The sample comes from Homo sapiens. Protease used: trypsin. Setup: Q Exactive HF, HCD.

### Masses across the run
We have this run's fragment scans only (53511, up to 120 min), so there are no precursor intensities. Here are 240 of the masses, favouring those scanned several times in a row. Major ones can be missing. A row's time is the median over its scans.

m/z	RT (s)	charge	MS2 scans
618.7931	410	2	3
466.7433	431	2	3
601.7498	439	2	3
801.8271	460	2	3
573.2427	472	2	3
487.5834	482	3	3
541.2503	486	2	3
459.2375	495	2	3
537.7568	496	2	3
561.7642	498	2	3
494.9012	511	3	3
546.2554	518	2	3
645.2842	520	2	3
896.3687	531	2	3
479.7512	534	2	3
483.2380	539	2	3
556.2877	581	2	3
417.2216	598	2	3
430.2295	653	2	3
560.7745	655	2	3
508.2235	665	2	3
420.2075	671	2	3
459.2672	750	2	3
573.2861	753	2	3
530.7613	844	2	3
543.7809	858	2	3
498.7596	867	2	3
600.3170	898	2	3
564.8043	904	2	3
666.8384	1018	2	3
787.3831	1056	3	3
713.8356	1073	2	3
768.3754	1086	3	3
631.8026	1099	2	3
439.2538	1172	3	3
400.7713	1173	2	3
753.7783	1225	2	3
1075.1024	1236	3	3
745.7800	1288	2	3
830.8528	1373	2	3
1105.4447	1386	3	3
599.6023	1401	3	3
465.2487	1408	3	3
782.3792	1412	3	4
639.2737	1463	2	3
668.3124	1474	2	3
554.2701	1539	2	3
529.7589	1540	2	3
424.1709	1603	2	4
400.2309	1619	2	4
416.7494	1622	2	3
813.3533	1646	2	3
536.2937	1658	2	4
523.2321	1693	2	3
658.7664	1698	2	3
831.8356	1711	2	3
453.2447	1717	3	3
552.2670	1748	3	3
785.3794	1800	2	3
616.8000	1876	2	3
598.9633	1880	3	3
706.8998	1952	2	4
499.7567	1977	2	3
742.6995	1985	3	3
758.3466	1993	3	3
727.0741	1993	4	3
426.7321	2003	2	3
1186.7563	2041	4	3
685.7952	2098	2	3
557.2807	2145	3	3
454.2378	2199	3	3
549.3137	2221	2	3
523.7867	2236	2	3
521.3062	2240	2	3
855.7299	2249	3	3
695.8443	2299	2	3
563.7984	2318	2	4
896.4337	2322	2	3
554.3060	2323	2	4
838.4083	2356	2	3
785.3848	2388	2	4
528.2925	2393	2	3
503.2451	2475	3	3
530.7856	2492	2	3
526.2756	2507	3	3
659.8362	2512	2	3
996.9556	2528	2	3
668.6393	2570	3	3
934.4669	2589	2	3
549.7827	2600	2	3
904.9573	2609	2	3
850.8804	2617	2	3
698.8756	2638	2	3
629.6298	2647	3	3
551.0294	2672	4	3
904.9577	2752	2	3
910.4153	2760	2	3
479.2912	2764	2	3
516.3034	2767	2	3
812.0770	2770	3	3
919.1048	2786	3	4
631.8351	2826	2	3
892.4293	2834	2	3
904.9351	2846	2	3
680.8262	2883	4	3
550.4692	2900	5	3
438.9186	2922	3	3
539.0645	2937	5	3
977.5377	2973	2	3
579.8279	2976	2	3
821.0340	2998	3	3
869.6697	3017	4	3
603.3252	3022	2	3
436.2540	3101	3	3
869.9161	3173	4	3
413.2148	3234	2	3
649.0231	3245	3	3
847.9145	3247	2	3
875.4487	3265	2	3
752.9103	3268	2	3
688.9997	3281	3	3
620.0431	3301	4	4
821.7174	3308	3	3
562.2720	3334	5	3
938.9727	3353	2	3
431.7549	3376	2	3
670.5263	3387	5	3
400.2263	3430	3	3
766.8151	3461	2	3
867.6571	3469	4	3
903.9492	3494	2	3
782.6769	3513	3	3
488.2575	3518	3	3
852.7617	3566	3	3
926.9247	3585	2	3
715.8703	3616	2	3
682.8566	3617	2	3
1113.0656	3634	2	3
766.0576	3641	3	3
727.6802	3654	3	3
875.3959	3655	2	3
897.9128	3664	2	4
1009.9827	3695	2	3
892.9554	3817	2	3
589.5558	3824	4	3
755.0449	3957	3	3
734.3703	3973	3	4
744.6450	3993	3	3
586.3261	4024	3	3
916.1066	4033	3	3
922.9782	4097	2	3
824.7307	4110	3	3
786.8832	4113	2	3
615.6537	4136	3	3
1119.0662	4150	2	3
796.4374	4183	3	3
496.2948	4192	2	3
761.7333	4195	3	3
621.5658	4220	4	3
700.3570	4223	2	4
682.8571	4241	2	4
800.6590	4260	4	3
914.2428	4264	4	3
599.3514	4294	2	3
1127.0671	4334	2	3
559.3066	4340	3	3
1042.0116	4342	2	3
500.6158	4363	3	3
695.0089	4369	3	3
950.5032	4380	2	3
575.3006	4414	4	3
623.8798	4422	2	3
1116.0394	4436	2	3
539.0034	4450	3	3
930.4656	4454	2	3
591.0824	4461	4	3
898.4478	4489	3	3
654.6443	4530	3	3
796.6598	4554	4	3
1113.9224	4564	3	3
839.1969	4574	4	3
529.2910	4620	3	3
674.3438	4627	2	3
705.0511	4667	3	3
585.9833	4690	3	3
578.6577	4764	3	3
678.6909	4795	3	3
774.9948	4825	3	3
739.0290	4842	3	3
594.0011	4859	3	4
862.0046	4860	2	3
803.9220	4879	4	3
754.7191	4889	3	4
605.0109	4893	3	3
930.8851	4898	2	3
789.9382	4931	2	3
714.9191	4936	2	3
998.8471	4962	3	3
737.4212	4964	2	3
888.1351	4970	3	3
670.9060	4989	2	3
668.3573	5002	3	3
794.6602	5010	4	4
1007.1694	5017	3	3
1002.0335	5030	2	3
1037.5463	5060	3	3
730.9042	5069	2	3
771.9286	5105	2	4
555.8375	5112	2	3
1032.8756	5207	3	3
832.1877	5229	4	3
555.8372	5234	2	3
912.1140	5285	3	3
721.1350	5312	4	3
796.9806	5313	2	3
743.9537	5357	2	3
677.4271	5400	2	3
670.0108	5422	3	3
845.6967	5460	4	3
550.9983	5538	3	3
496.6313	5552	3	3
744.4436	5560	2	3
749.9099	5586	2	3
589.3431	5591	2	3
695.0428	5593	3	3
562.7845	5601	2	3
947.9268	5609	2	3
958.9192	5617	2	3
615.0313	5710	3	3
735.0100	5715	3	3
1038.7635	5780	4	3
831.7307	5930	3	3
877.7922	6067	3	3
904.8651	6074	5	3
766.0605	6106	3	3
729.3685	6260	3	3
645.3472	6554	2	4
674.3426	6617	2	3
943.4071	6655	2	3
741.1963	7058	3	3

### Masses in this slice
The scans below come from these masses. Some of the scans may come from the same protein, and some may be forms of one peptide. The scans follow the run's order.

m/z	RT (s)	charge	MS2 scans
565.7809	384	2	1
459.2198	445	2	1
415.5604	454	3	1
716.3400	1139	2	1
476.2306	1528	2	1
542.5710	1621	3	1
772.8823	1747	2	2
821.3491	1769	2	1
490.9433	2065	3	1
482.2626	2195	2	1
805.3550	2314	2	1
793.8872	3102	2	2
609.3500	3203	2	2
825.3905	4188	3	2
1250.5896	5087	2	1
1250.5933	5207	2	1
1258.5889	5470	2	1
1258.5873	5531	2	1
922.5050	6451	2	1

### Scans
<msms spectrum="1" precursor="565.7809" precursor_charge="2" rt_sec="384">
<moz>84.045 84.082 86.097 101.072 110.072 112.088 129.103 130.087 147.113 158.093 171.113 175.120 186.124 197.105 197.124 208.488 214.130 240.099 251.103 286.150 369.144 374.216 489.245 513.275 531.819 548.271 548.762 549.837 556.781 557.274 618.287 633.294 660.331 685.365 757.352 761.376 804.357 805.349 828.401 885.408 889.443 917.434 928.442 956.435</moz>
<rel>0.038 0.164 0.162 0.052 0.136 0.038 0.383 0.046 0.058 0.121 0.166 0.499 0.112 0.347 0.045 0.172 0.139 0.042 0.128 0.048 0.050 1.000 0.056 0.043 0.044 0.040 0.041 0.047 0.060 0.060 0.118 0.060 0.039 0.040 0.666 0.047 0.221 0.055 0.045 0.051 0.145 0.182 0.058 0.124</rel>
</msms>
ID: GRLGEEDAGAR 0.99
Protein: Myosin-14 (MYH14, Q7Z406)
Peak assignments: 175.120 -> y_1; 374.216 -> y_4; 489.245 -> y_5; 618.287 -> y_6; 804.357 -> y_8; 917.434 -> y_9; 214.130 -> b_2; 513.275 -> b_5; 757.352 -> b_7; 885.408 -> b_9; 956.435 -> b_10; 158.093 -> y_1-NH3; 286.150 -> y_3-NH3; 197.105 -> b_2-NH3; 556.781 -> parent-H2O++; 557.274 -> parent-NH3++; 171.113 -> LG internal; 84.045 -> immonium E-H2O; 86.097 -> immonium L/I; 112.088 -> immonium R-NH3

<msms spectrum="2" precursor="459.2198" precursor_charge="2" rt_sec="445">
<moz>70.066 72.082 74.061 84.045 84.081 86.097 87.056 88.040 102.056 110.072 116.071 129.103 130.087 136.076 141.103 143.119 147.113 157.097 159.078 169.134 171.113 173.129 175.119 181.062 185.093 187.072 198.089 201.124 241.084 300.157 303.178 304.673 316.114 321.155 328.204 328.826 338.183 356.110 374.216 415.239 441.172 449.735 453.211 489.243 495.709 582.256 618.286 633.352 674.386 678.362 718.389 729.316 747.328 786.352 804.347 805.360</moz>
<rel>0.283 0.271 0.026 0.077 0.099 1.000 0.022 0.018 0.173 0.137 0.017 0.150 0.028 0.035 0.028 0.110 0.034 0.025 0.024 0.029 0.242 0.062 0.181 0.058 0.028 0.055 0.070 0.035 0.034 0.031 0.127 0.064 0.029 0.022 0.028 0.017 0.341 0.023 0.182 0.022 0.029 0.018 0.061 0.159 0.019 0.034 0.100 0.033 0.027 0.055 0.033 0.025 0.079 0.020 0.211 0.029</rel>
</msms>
Against scan 1, this peptide measures about 213.12 Da lighter. Shared peaks include that scan's y_1, y_4, y_5, y_6 and y_8. Moved by the same mass: that scan's b_5 to 300.157 (b_3 here).
ID: LGEEDAGAR 0.99
Protein: Myosin-14 (MYH14, Q7Z406)
Peak assignments: 175.119 -> y_1; 303.178 -> y_3; 374.216 -> y_4; 489.243 -> y_5; 618.286 -> y_6; 747.328 -> y_7; 804.347 -> y_8; 171.113 -> b_2; 300.157 -> b_3; 729.316 -> y_7-H2O; 143.119 -> a_2; 159.078 -> GE-CO internal; 187.072 -> GE internal; 316.114 -> GEE internal; 84.045 -> immonium E-H2O; 86.097 -> immonium L/I; 88.040 -> immonium D; 102.056 -> immonium E

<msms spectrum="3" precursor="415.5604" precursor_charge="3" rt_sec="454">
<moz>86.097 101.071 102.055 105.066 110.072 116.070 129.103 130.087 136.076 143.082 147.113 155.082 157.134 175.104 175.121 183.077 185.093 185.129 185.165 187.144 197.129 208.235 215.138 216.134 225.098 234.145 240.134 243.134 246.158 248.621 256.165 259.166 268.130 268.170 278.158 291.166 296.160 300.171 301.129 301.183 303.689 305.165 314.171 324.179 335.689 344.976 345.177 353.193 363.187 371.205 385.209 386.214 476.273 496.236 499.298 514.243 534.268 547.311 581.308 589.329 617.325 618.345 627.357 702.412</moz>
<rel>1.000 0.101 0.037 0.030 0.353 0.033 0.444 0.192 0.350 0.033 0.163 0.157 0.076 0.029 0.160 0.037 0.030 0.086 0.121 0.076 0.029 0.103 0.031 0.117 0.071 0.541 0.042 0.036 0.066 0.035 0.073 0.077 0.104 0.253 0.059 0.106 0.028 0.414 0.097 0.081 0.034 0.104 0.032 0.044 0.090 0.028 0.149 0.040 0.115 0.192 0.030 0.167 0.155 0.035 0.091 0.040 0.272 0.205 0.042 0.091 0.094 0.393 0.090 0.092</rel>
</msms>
ID: HKM[+15.9949]TIAALESK 0.99
Protein: Myosin-14 (MYH14, Q7Z406)
Peak assignments: 147.113 -> y_1; 234.145 -> y_2; 363.187 -> y_3; 476.273 -> y_4; 547.311 -> y_5; 618.345 -> y_6; 514.243 -> b_4; 314.171 -> b_5++; 385.209 -> b_7++; 129.103 -> y_1-H2O; 130.087 -> y_1-NH3; 216.134 -> y_2-H2O; 345.177 -> y_3-H2O; 496.236 -> b_4-H2O; 248.621 -> b_4-H2O++; 305.165 -> b_5-H2O++; 143.082 -> AA internal; 157.134 -> IA-CO internal; 185.129 -> IA internal; 187.144 -> TI-CO internal; 197.129 -> TI-H2O internal; 215.138 -> TI internal; 243.134 -> LE internal; 256.165 -> IAA internal; 86.097 -> immonium L/I; 102.055 -> immonium E; 110.072 -> immonium H

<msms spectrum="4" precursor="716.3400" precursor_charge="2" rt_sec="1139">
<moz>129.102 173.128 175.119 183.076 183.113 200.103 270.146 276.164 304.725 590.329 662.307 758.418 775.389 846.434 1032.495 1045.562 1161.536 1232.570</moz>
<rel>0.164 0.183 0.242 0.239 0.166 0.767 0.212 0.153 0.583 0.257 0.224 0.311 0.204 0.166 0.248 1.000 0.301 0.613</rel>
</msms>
ID: AQAEEQLEQETR 0.99
Protein: Myosin-14 (MYH14, Q7Z406)
Peak assignments: 175.119 -> y_1; 276.164 -> y_2; 662.307 -> y_5; 775.389 -> y_6; 1032.495 -> y_8; 1161.536 -> y_9; 1232.570 -> y_10; 200.103 -> b_2; 183.076 -> b_2-NH3

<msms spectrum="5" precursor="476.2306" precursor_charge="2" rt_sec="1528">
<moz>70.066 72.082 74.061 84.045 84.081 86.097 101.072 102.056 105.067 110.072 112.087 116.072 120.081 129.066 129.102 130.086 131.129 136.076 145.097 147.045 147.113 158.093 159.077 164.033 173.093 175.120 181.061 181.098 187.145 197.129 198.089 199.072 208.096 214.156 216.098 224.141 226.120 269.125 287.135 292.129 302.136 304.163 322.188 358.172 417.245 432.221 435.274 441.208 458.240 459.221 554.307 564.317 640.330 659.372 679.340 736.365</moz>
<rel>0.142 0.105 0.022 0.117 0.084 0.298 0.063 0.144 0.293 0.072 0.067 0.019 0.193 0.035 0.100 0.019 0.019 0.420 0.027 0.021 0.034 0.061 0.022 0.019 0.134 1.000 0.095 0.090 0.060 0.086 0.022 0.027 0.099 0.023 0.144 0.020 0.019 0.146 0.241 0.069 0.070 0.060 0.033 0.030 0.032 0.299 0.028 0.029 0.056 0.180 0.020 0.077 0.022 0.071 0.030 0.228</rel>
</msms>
ID: SANDELFR 0.99
Protein: E3 ubiquitin-protein ligase CBL-C (CBLC, Q9ULV8)
Peak assignments: 175.120 -> y_1; 322.188 -> y_2; 435.274 -> y_3; 564.317 -> y_4; 679.340 -> y_5; 159.077 -> b_2; 158.093 -> y_1-NH3; 84.045 -> immonium E-H2O; 86.097 -> immonium L/I; 102.056 -> immonium E; 112.087 -> immonium R-NH3; 120.081 -> immonium F

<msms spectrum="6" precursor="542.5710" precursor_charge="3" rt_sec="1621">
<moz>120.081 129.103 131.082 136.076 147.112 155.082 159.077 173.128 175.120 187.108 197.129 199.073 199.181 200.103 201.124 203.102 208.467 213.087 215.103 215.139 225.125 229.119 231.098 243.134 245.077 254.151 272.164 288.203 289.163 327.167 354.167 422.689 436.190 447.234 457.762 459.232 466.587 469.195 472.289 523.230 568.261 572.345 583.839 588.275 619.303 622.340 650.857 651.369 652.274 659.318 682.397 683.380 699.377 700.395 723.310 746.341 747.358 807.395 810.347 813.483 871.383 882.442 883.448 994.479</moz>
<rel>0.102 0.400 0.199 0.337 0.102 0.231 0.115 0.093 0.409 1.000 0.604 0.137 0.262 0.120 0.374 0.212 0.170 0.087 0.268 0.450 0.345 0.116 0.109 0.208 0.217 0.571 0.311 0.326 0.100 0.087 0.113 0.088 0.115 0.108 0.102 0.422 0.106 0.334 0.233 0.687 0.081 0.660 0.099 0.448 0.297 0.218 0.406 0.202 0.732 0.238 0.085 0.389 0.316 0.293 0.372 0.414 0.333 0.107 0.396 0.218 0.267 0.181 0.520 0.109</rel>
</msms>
ID: ELEDVTESAESM[+15.9949]NR 0.99
Protein: Myosin-14 (MYH14, Q7Z406)
Peak assignments: 175.120 -> y_1; 289.163 -> y_2; 523.230 -> y_4; 652.274 -> y_5; 723.310 -> y_6; 810.347 -> y_7; 243.134 -> b_2; 459.232 -> y_4-CH4SO; 588.275 -> y_5-CH4SO; 746.341 -> y_7-CH4SO; 225.125 -> b_2-H2O; 354.167 -> b_3-H2O; 469.195 -> b_4-H2O; 568.261 -> b_5-H2O; 215.139 -> a_2

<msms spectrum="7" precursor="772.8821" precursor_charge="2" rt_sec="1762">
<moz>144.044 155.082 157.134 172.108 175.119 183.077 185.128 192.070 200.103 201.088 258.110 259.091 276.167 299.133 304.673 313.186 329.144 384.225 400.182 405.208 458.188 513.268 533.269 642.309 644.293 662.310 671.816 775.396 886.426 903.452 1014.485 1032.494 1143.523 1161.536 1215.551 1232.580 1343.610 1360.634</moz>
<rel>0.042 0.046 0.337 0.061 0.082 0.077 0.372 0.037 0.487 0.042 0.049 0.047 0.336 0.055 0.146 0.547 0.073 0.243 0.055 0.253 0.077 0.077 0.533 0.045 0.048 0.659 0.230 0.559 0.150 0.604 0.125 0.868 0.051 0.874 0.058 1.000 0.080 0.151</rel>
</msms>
Against scan 4, the neutral mass is about 113.08 Da heavier. The peaks in common include that scan's y_1, y_2, y_5, y_6, y_8, y_9 and y_10. Shifted by that mass: scan 4's b_2 to 313.186 (b_3 here).
ID: LAQAEEQLEQETR 0.99
Protein: Myosin-14 (MYH14, Q7Z406)
Peak assignments: 175.119 -> y_1; 276.167 -> y_2; 405.208 -> y_3; 533.269 -> y_4; 662.310 -> y_5; 775.396 -> y_6; 903.452 -> y_7; 1032.494 -> y_8; 1161.536 -> y_9; 1232.580 -> y_10; 1360.634 -> y_11; 185.128 -> b_2; 313.186 -> b_3; 384.225 -> b_4; 513.268 -> b_5; 642.309 -> b_6; 644.293 -> y_5-H2O; 886.426 -> y_7-NH3; 1014.485 -> y_8-H2O; 1143.523 -> y_9-H2O; 1215.551 -> y_10-NH3; 1343.610 -> y_11-NH3; 671.816 -> y_11-H2O++; 157.134 -> a_2; 172.108 -> AQ-CO internal; 183.077 -> AE-H2O internal; 200.103 -> AQ internal; 201.088 -> AE internal; 258.110 -> EQ internal; 259.091 -> EE internal; 329.144 -> QAE internal; 400.182 -> AQAE internal; 458.188 -> QAEE internal

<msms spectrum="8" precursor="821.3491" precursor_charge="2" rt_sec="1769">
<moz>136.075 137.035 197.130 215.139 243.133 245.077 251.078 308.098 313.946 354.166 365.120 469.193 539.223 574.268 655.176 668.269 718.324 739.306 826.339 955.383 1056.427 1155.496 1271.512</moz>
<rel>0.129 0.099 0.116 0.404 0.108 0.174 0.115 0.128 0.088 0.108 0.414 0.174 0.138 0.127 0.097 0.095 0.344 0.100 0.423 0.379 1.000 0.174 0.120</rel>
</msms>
Relative to scan 6, the neutral mass is about 15.99 Da heavier. The peaks in common include that scan's b_2. Shifted by that mass: scan 6's y_4 to 539.223, y_5 to 668.269, y_6 to 739.306, y_7 to 826.339.
ID: ELEDVTESAESM[+31.9898]NR 0.85; alternatively another sequence or form 0.15
Protein: Myosin-14 (MYH14, Q7Z406)
Peak assignments: 539.223 -> y_4; 668.269 -> y_5; 739.306 -> y_6; 826.339 -> y_7; 955.383 -> y_8; 1056.427 -> y_9; 1155.496 -> y_10; 243.133 -> b_2; 354.166 -> b_3-H2O; 469.193 -> b_4-H2O; 215.139 -> a_2; 245.077 -> ED internal

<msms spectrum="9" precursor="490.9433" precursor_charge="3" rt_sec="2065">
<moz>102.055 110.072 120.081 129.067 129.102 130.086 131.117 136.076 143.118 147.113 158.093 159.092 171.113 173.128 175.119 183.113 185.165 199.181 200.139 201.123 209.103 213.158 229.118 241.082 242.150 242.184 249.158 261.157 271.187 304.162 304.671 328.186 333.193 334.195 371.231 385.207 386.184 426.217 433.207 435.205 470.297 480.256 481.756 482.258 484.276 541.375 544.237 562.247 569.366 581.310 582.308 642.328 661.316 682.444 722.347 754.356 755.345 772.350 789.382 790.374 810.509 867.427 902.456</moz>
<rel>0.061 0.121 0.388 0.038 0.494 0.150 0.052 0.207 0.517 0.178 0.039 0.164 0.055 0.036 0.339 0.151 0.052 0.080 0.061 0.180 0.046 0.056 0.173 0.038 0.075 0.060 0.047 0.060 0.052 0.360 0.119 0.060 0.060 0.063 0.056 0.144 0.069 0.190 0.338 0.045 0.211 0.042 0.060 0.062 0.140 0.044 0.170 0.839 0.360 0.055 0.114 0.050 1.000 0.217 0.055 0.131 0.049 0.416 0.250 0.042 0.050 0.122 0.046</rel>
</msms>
ID: LKEVVLQVEEER 0.99
Protein: Myosin-14 (MYH14, Q7Z406)
Peak assignments: 175.119 -> y_1; 304.162 -> y_2; 433.207 -> y_3; 562.247 -> y_4; 661.316 -> y_5; 789.382 -> y_6; 902.456 -> y_7; 242.184 -> b_2; 371.231 -> b_3; 470.297 -> b_4; 569.366 -> b_5; 682.444 -> b_6; 810.509 -> b_7; 158.093 -> y_1-NH3; 544.237 -> y_4-H2O; 772.350 -> y_6-NH3; 386.184 -> y_6-H2O++; 541.375 -> a_5; 185.165 -> VL-CO internal; 201.123 -> EV-CO internal; 213.158 -> VL internal; 229.118 -> EV internal; 242.150 -> LQ internal; 328.186 -> EVV internal; 102.055 -> immonium E

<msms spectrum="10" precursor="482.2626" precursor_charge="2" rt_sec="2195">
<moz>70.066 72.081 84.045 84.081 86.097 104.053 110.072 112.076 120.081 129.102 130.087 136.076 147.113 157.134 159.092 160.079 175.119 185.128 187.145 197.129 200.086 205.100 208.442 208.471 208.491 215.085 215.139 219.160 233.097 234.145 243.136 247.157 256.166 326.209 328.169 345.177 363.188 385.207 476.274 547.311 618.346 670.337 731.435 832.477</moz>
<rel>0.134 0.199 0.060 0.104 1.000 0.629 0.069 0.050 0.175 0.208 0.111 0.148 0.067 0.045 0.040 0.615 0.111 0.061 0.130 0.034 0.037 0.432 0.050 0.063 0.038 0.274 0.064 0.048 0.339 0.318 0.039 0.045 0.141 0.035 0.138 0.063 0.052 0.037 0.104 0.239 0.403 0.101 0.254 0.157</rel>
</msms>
Against scan 3, this peptide measures about 281.15 Da lighter. Recurring here: that scan's y_1, y_2, y_3, y_4, y_5 and y_6. Moved by the same mass: scan 3's b_4 to 233.097 (b_2 here).
ID: MTIAALESK 0.99
Protein: Myosin-14 (MYH14, Q7Z406)
Peak assignments: 147.113 -> y_1; 234.145 -> y_2; 363.188 -> y_3; 476.274 -> y_4; 547.311 -> y_5; 618.346 -> y_6; 731.435 -> y_7; 832.477 -> y_8; 233.097 -> b_2; 129.102 -> y_1-H2O; 130.087 -> y_1-NH3; 345.177 -> y_3-H2O; 215.085 -> b_2-H2O; 328.169 -> b_3-H2O; 205.100 -> a_2; 157.134 -> IA-CO internal; 185.128 -> IA internal; 187.145 -> TI-CO internal; 197.129 -> TI-H2O internal; 215.139 -> TI internal; 243.136 -> LE internal; 256.166 -> IAA internal; 385.207 -> AALE internal; 84.045 -> immonium E-H2O; 84.081 -> immonium K-NH3; 86.097 -> immonium L/I; 104.053 -> immonium M

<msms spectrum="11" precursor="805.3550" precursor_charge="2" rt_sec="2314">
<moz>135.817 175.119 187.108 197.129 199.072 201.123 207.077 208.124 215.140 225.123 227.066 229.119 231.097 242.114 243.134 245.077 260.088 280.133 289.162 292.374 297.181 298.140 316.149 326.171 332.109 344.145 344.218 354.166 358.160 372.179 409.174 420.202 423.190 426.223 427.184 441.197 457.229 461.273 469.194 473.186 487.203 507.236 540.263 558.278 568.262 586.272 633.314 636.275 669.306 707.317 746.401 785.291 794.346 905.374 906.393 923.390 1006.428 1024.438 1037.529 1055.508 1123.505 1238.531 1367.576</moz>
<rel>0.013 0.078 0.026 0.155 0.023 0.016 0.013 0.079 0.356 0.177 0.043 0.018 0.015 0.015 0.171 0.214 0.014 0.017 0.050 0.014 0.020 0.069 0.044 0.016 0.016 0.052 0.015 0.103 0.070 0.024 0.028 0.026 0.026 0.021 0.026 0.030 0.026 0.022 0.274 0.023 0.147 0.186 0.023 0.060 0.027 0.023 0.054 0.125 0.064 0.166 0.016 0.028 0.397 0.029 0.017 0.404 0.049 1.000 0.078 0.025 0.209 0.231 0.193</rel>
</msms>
Against scan 6, the neutral mass is about 16.00 Da lighter. Shared peaks include that scan's b_2, y_1 and y_2. Moved by the same mass: scan 6's y_4 to 507.236, y_5 to 636.275, y_6 to 707.317, y_7 to 794.346.
ID: ELEDVTESAESMNR 0.99
Protein: Myosin-14 (MYH14, Q7Z406)
Peak assignments: 175.119 -> y_1; 289.162 -> y_2; 420.202 -> y_3; 507.236 -> y_4; 636.275 -> y_5; 707.317 -> y_6; 794.346 -> y_7; 923.390 -> y_8; 1024.438 -> y_9; 1123.505 -> y_10; 1238.531 -> y_11; 1367.576 -> y_12; 243.134 -> b_2; 372.179 -> b_3; 487.203 -> b_4; 586.272 -> b_5; 905.374 -> y_8-H2O; 1006.428 -> y_9-H2O; 225.123 -> b_2-H2O; 354.166 -> b_3-H2O; 469.194 -> b_4-H2O; 568.262 -> b_5-H2O; 669.306 -> b_6-H2O; 215.140 -> a_2; 558.278 -> a_5; 201.123 -> VT internal; 227.066 -> ED-H2O internal; 231.097 -> TE internal; 245.077 -> ED internal; 298.140 -> DVT-H2O internal; 316.149 -> DVT internal; 344.145 -> EDV internal; 358.160 -> LED internal; 457.229 -> LEDV internal

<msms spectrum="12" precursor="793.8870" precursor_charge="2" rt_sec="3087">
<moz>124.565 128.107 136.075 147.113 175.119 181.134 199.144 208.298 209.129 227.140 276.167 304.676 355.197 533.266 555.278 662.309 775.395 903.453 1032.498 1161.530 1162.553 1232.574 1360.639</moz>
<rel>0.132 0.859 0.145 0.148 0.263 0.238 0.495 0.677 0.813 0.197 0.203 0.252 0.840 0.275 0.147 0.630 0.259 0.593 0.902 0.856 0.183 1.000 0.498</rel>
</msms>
Relative to scan 7, this peptide measures about 42.01 Da heavier. The peaks in common include that scan's y_4, y_5, y_6, y_7, y_8, y_9, y_10 and y_11. Shifted by that mass: scan 7's b_2 to 227.140, b_3 to 355.197, b_5 to 555.278.
ID: [+42.0106]-LAQAEEQLEQETR 0.85; alternatively another sequence or form 0.15
Protein: Myosin-14 (MYH14, Q7Z406)
Peak assignments: 175.119 -> y_1; 276.167 -> y_2; 533.266 -> y_4; 662.309 -> y_5; 775.395 -> y_6; 903.453 -> y_7; 1032.498 -> y_8; 1161.530 -> y_9; 1232.574 -> y_10; 1360.639 -> y_11; 227.140 -> b_2; 355.197 -> b_3; 555.278 -> b_5; 209.129 -> b_2-H2O; 128.107 -> a_1; 199.144 -> a_2

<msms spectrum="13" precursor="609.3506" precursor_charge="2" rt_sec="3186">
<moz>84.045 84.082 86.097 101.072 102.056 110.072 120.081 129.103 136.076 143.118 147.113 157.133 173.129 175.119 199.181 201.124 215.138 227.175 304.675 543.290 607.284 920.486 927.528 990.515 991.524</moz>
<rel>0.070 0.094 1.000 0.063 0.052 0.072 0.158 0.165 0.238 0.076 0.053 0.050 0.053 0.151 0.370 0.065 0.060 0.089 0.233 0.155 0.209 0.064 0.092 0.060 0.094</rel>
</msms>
ID: LIASLIPM[+15.9949]TSR 0.90
Protein: Transmembrane channel-like protein 5 (TMC5, Q6UXY8)
Peak assignments: 175.119 -> y_1; 607.284 -> y_5; 920.486 -> y_8; 991.524 -> y_9; 227.175 -> b_2; 543.290 -> y_5-CH4SO; 927.528 -> y_9-CH4SO; 199.181 -> a_2; 173.129 -> SL-CO internal; 201.124 -> SL internal; 86.097 -> immonium L/I

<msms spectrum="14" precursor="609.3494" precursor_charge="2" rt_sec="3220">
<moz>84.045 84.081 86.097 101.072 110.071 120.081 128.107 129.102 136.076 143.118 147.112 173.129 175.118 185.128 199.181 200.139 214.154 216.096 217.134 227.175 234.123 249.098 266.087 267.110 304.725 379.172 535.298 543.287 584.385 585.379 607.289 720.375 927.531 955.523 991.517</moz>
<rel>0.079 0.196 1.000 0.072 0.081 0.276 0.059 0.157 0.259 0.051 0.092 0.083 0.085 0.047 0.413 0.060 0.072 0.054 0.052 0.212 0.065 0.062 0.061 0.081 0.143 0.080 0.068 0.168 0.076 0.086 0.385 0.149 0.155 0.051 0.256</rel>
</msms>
Same precursor as scan 13. Shared peaks include scan 13's b_2, y_1, y_5 and y_9.
ID: LIASLIPM[+15.9949]TSR 0.90
Protein: Transmembrane channel-like protein 5 (TMC5, Q6UXY8)
Peak assignments: 175.118 -> y_1; 607.289 -> y_5; 720.375 -> y_6; 991.517 -> y_9; 227.175 -> b_2; 543.287 -> y_5-CH4SO; 927.531 -> y_9-CH4SO; 199.181 -> a_2; 185.128 -> IA internal; 86.097 -> immonium L/I

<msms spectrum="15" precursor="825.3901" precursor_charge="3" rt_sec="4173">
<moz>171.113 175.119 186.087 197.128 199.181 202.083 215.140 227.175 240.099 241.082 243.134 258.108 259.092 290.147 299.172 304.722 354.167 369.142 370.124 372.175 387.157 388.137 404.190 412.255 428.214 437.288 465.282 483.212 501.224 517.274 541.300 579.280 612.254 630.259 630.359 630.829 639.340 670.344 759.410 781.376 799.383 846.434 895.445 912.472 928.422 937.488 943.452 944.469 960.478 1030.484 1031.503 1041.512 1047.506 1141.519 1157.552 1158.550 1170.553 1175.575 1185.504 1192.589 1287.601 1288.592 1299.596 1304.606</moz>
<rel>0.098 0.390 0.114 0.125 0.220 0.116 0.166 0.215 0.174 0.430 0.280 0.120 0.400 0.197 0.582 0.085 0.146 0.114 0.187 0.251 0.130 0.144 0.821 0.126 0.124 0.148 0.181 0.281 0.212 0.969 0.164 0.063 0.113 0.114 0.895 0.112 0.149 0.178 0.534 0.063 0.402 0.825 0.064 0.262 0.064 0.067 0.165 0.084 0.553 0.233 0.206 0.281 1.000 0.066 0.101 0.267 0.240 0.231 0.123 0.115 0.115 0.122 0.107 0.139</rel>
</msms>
ID: LGQLEEELEEEQSNSELLNDR 0.99
Protein: Myosin-14 (MYH14, Q7Z406)
Peak assignments: 175.119 -> y_1; 290.147 -> y_2; 404.190 -> y_3; 517.274 -> y_4; 630.359 -> y_5; 759.410 -> y_6; 846.434 -> y_7; 960.478 -> y_8; 1047.506 -> y_9; 1175.575 -> y_10; 1304.606 -> y_11; 171.113 -> b_2; 299.172 -> b_3; 412.255 -> b_4; 541.300 -> b_5; 670.344 -> b_6; 799.383 -> b_7; 912.472 -> b_8; 1041.512 -> b_9; 1170.553 -> b_10; 1299.596 -> b_11; 387.157 -> y_3-NH3; 943.452 -> y_8-NH3; 1030.484 -> y_9-NH3; 1157.552 -> y_10-H2O; 1158.550 -> y_10-NH3; 579.280 -> y_10-H2O++; 1287.601 -> y_11-NH3; 781.376 -> b_7-H2O; 895.445 -> b_8-NH3; 186.087 -> GQ internal; 199.181 -> LL-CO internal; 202.083 -> SN internal; 215.140 -> LE-CO internal; 227.175 -> LL internal; 240.099 -> EQ-H2O internal; 241.082 -> EE-H2O internal; 243.134 -> LE internal; 258.108 -> EQ internal; 259.092 -> EE internal; 354.167 -> LEE-H2O internal; 370.124 -> EEE-H2O internal; 372.175 -> LEE internal; 388.137 -> EEE internal; 428.214 -> GQLE internal; 501.224 -> LEEE internal

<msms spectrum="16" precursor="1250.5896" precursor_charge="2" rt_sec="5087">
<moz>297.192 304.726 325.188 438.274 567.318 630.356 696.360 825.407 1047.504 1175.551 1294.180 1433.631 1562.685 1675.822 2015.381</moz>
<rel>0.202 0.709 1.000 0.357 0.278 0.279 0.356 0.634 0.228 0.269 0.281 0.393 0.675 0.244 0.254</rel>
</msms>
Against scan 15, the neutral mass is about 26.02 Da heavier. Recurring here: that scan's y_5, y_9 and y_10. Moved by the same mass: that scan's b_3 to 325.188, b_4 to 438.274, b_5 to 567.318, b_6 to 696.360, b_7 to 825.407.
ID: [+26.0157]-LGQLEEELEEEQSNSELLNDR 0.90
Protein: Myosin-14 (MYH14, Q7Z406)
Peak assignments: 630.356 -> y_5; 1047.504 -> y_9; 1175.551 -> y_10; 1433.631 -> y_12; 1562.685 -> y_13; 325.188 -> b_3; 438.274 -> b_4; 567.318 -> b_5; 696.360 -> b_6; 825.407 -> b_7; 297.192 -> a_3

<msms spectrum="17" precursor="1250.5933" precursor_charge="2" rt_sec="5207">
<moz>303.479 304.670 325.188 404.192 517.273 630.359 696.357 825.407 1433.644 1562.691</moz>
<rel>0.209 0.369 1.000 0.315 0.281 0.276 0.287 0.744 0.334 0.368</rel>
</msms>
ID: [+26.0157]-LGQLEEELEEEQSNSELLNDR 0.40; alternatively another sequence or form 0.60
Protein: Myosin-14 (MYH14, Q7Z406), if the peptide is right
Peak assignments: 404.192 -> y_3; 517.273 -> y_4; 630.359 -> y_5; 1433.644 -> y_12; 1562.691 -> y_13; 325.188 -> b_3; 696.357 -> b_6; 825.407 -> b_7

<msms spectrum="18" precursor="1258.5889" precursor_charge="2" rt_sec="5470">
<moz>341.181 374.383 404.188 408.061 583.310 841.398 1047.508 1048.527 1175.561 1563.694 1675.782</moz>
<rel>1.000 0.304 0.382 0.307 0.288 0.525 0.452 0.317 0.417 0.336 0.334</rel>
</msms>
ID: [+42.0106]-LGQLEEELEEEQSNSELLNDR 0.40; alternatively another sequence or form 0.60
Protein: Myosin-14 (MYH14, Q7Z406), if the peptide is right
Peak assignments: 404.188 -> y_3; 1047.508 -> y_9; 1175.561 -> y_10; 1675.782 -> y_14; 341.181 -> b_3; 583.310 -> b_5; 841.398 -> b_7

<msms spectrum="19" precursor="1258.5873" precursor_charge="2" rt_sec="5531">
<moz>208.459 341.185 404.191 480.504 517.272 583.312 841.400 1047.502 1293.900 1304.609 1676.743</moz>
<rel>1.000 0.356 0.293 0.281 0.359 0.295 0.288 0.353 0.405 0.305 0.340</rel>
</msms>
ID: [+42.0106]-LGQLEEELEEEQSNSELLNDR 0.40; alternatively another sequence or form 0.60
Protein: Myosin-14 (MYH14, Q7Z406), if the peptide is right
Peak assignments: 404.191 -> y_3; 517.272 -> y_4; 1047.502 -> y_9; 1304.609 -> y_11; 341.185 -> b_3; 583.312 -> b_5; 841.400 -> b_7

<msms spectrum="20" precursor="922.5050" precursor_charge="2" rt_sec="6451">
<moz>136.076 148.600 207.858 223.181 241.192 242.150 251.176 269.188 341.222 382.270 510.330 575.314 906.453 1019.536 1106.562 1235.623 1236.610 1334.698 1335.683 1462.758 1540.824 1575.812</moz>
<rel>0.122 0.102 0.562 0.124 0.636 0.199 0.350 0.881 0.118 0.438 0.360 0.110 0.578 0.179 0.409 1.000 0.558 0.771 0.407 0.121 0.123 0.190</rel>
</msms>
ID: [+42.0106]-LLLQVESLTTELSAER 0.85; alternatively another sequence or form 0.15
Protein: Myosin-14 (MYH14, Q7Z406)
Peak assignments: 575.314 -> y_5; 906.453 -> y_8; 1019.536 -> y_9; 1106.562 -> y_10; 1235.623 -> y_11; 1334.698 -> y_12; 1462.758 -> y_13; 1575.812 -> y_14; 269.188 -> b_2; 382.270 -> b_3; 510.330 -> b_4; 1540.824 -> b_14; 251.176 -> b_2-H2O; 241.192 -> a_2; 242.150 -> LQ internal

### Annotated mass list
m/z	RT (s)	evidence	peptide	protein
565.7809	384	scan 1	GRLGEEDAGAR	MYH14
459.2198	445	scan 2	LGEEDAGAR	MYH14
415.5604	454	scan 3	HKM[+15.9949]TIAALESK	MYH14
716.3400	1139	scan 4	AQAEEQLEQETR	MYH14
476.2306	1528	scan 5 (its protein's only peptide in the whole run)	SANDELFR	CBLC (rests on one peptide)
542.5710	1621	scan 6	ELEDVTESAESM[+15.9949]NR	MYH14
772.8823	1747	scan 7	LAQAEEQLEQETR	MYH14
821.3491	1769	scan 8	ELEDVTESAESM[+31.9898]NR	MYH14
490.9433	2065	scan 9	LKEVVLQVEEER	MYH14
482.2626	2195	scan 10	MTIAALESK	MYH14
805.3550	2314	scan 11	ELEDVTESAESMNR	MYH14
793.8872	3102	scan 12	[+42.0106]-LAQAEEQLEQETR	MYH14
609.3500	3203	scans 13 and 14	LIASLIPM[+15.9949]TSR	TMC5
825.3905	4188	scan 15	LGQLEEELEEEQSNSELLNDR	MYH14
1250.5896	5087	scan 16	[+26.0157]-LGQLEEELEEEQSNSELLNDR	MYH14
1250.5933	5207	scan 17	[+26.0157]-LGQLEEELEEEQSNSELLNDR (only a guess)	MYH14, if the peptide is right
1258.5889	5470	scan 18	[+42.0106]-LGQLEEELEEEQSNSELLNDR (only a guess)	MYH14, if the peptide is right
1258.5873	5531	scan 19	[+42.0106]-LGQLEEELEEEQSNSELLNDR (only a guess)	MYH14, if the peptide is right
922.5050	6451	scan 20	[+42.0106]-LLLQVESLTTELSAER	MYH14

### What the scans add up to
- Scans 1, 2, 3, 4, 6, 7, 8, 9, 10, 11, 12, 15, 16 and 20: 10 peptides of Myosin-14 (MYH14, Q7Z406). These scans cover residues 1755-1775, 1779-1794, 1816-1826, 1829-1852, 1868-1879 and 1923-1936 of its 1995 residues. Scans 17, 18 and 19 may belong here too.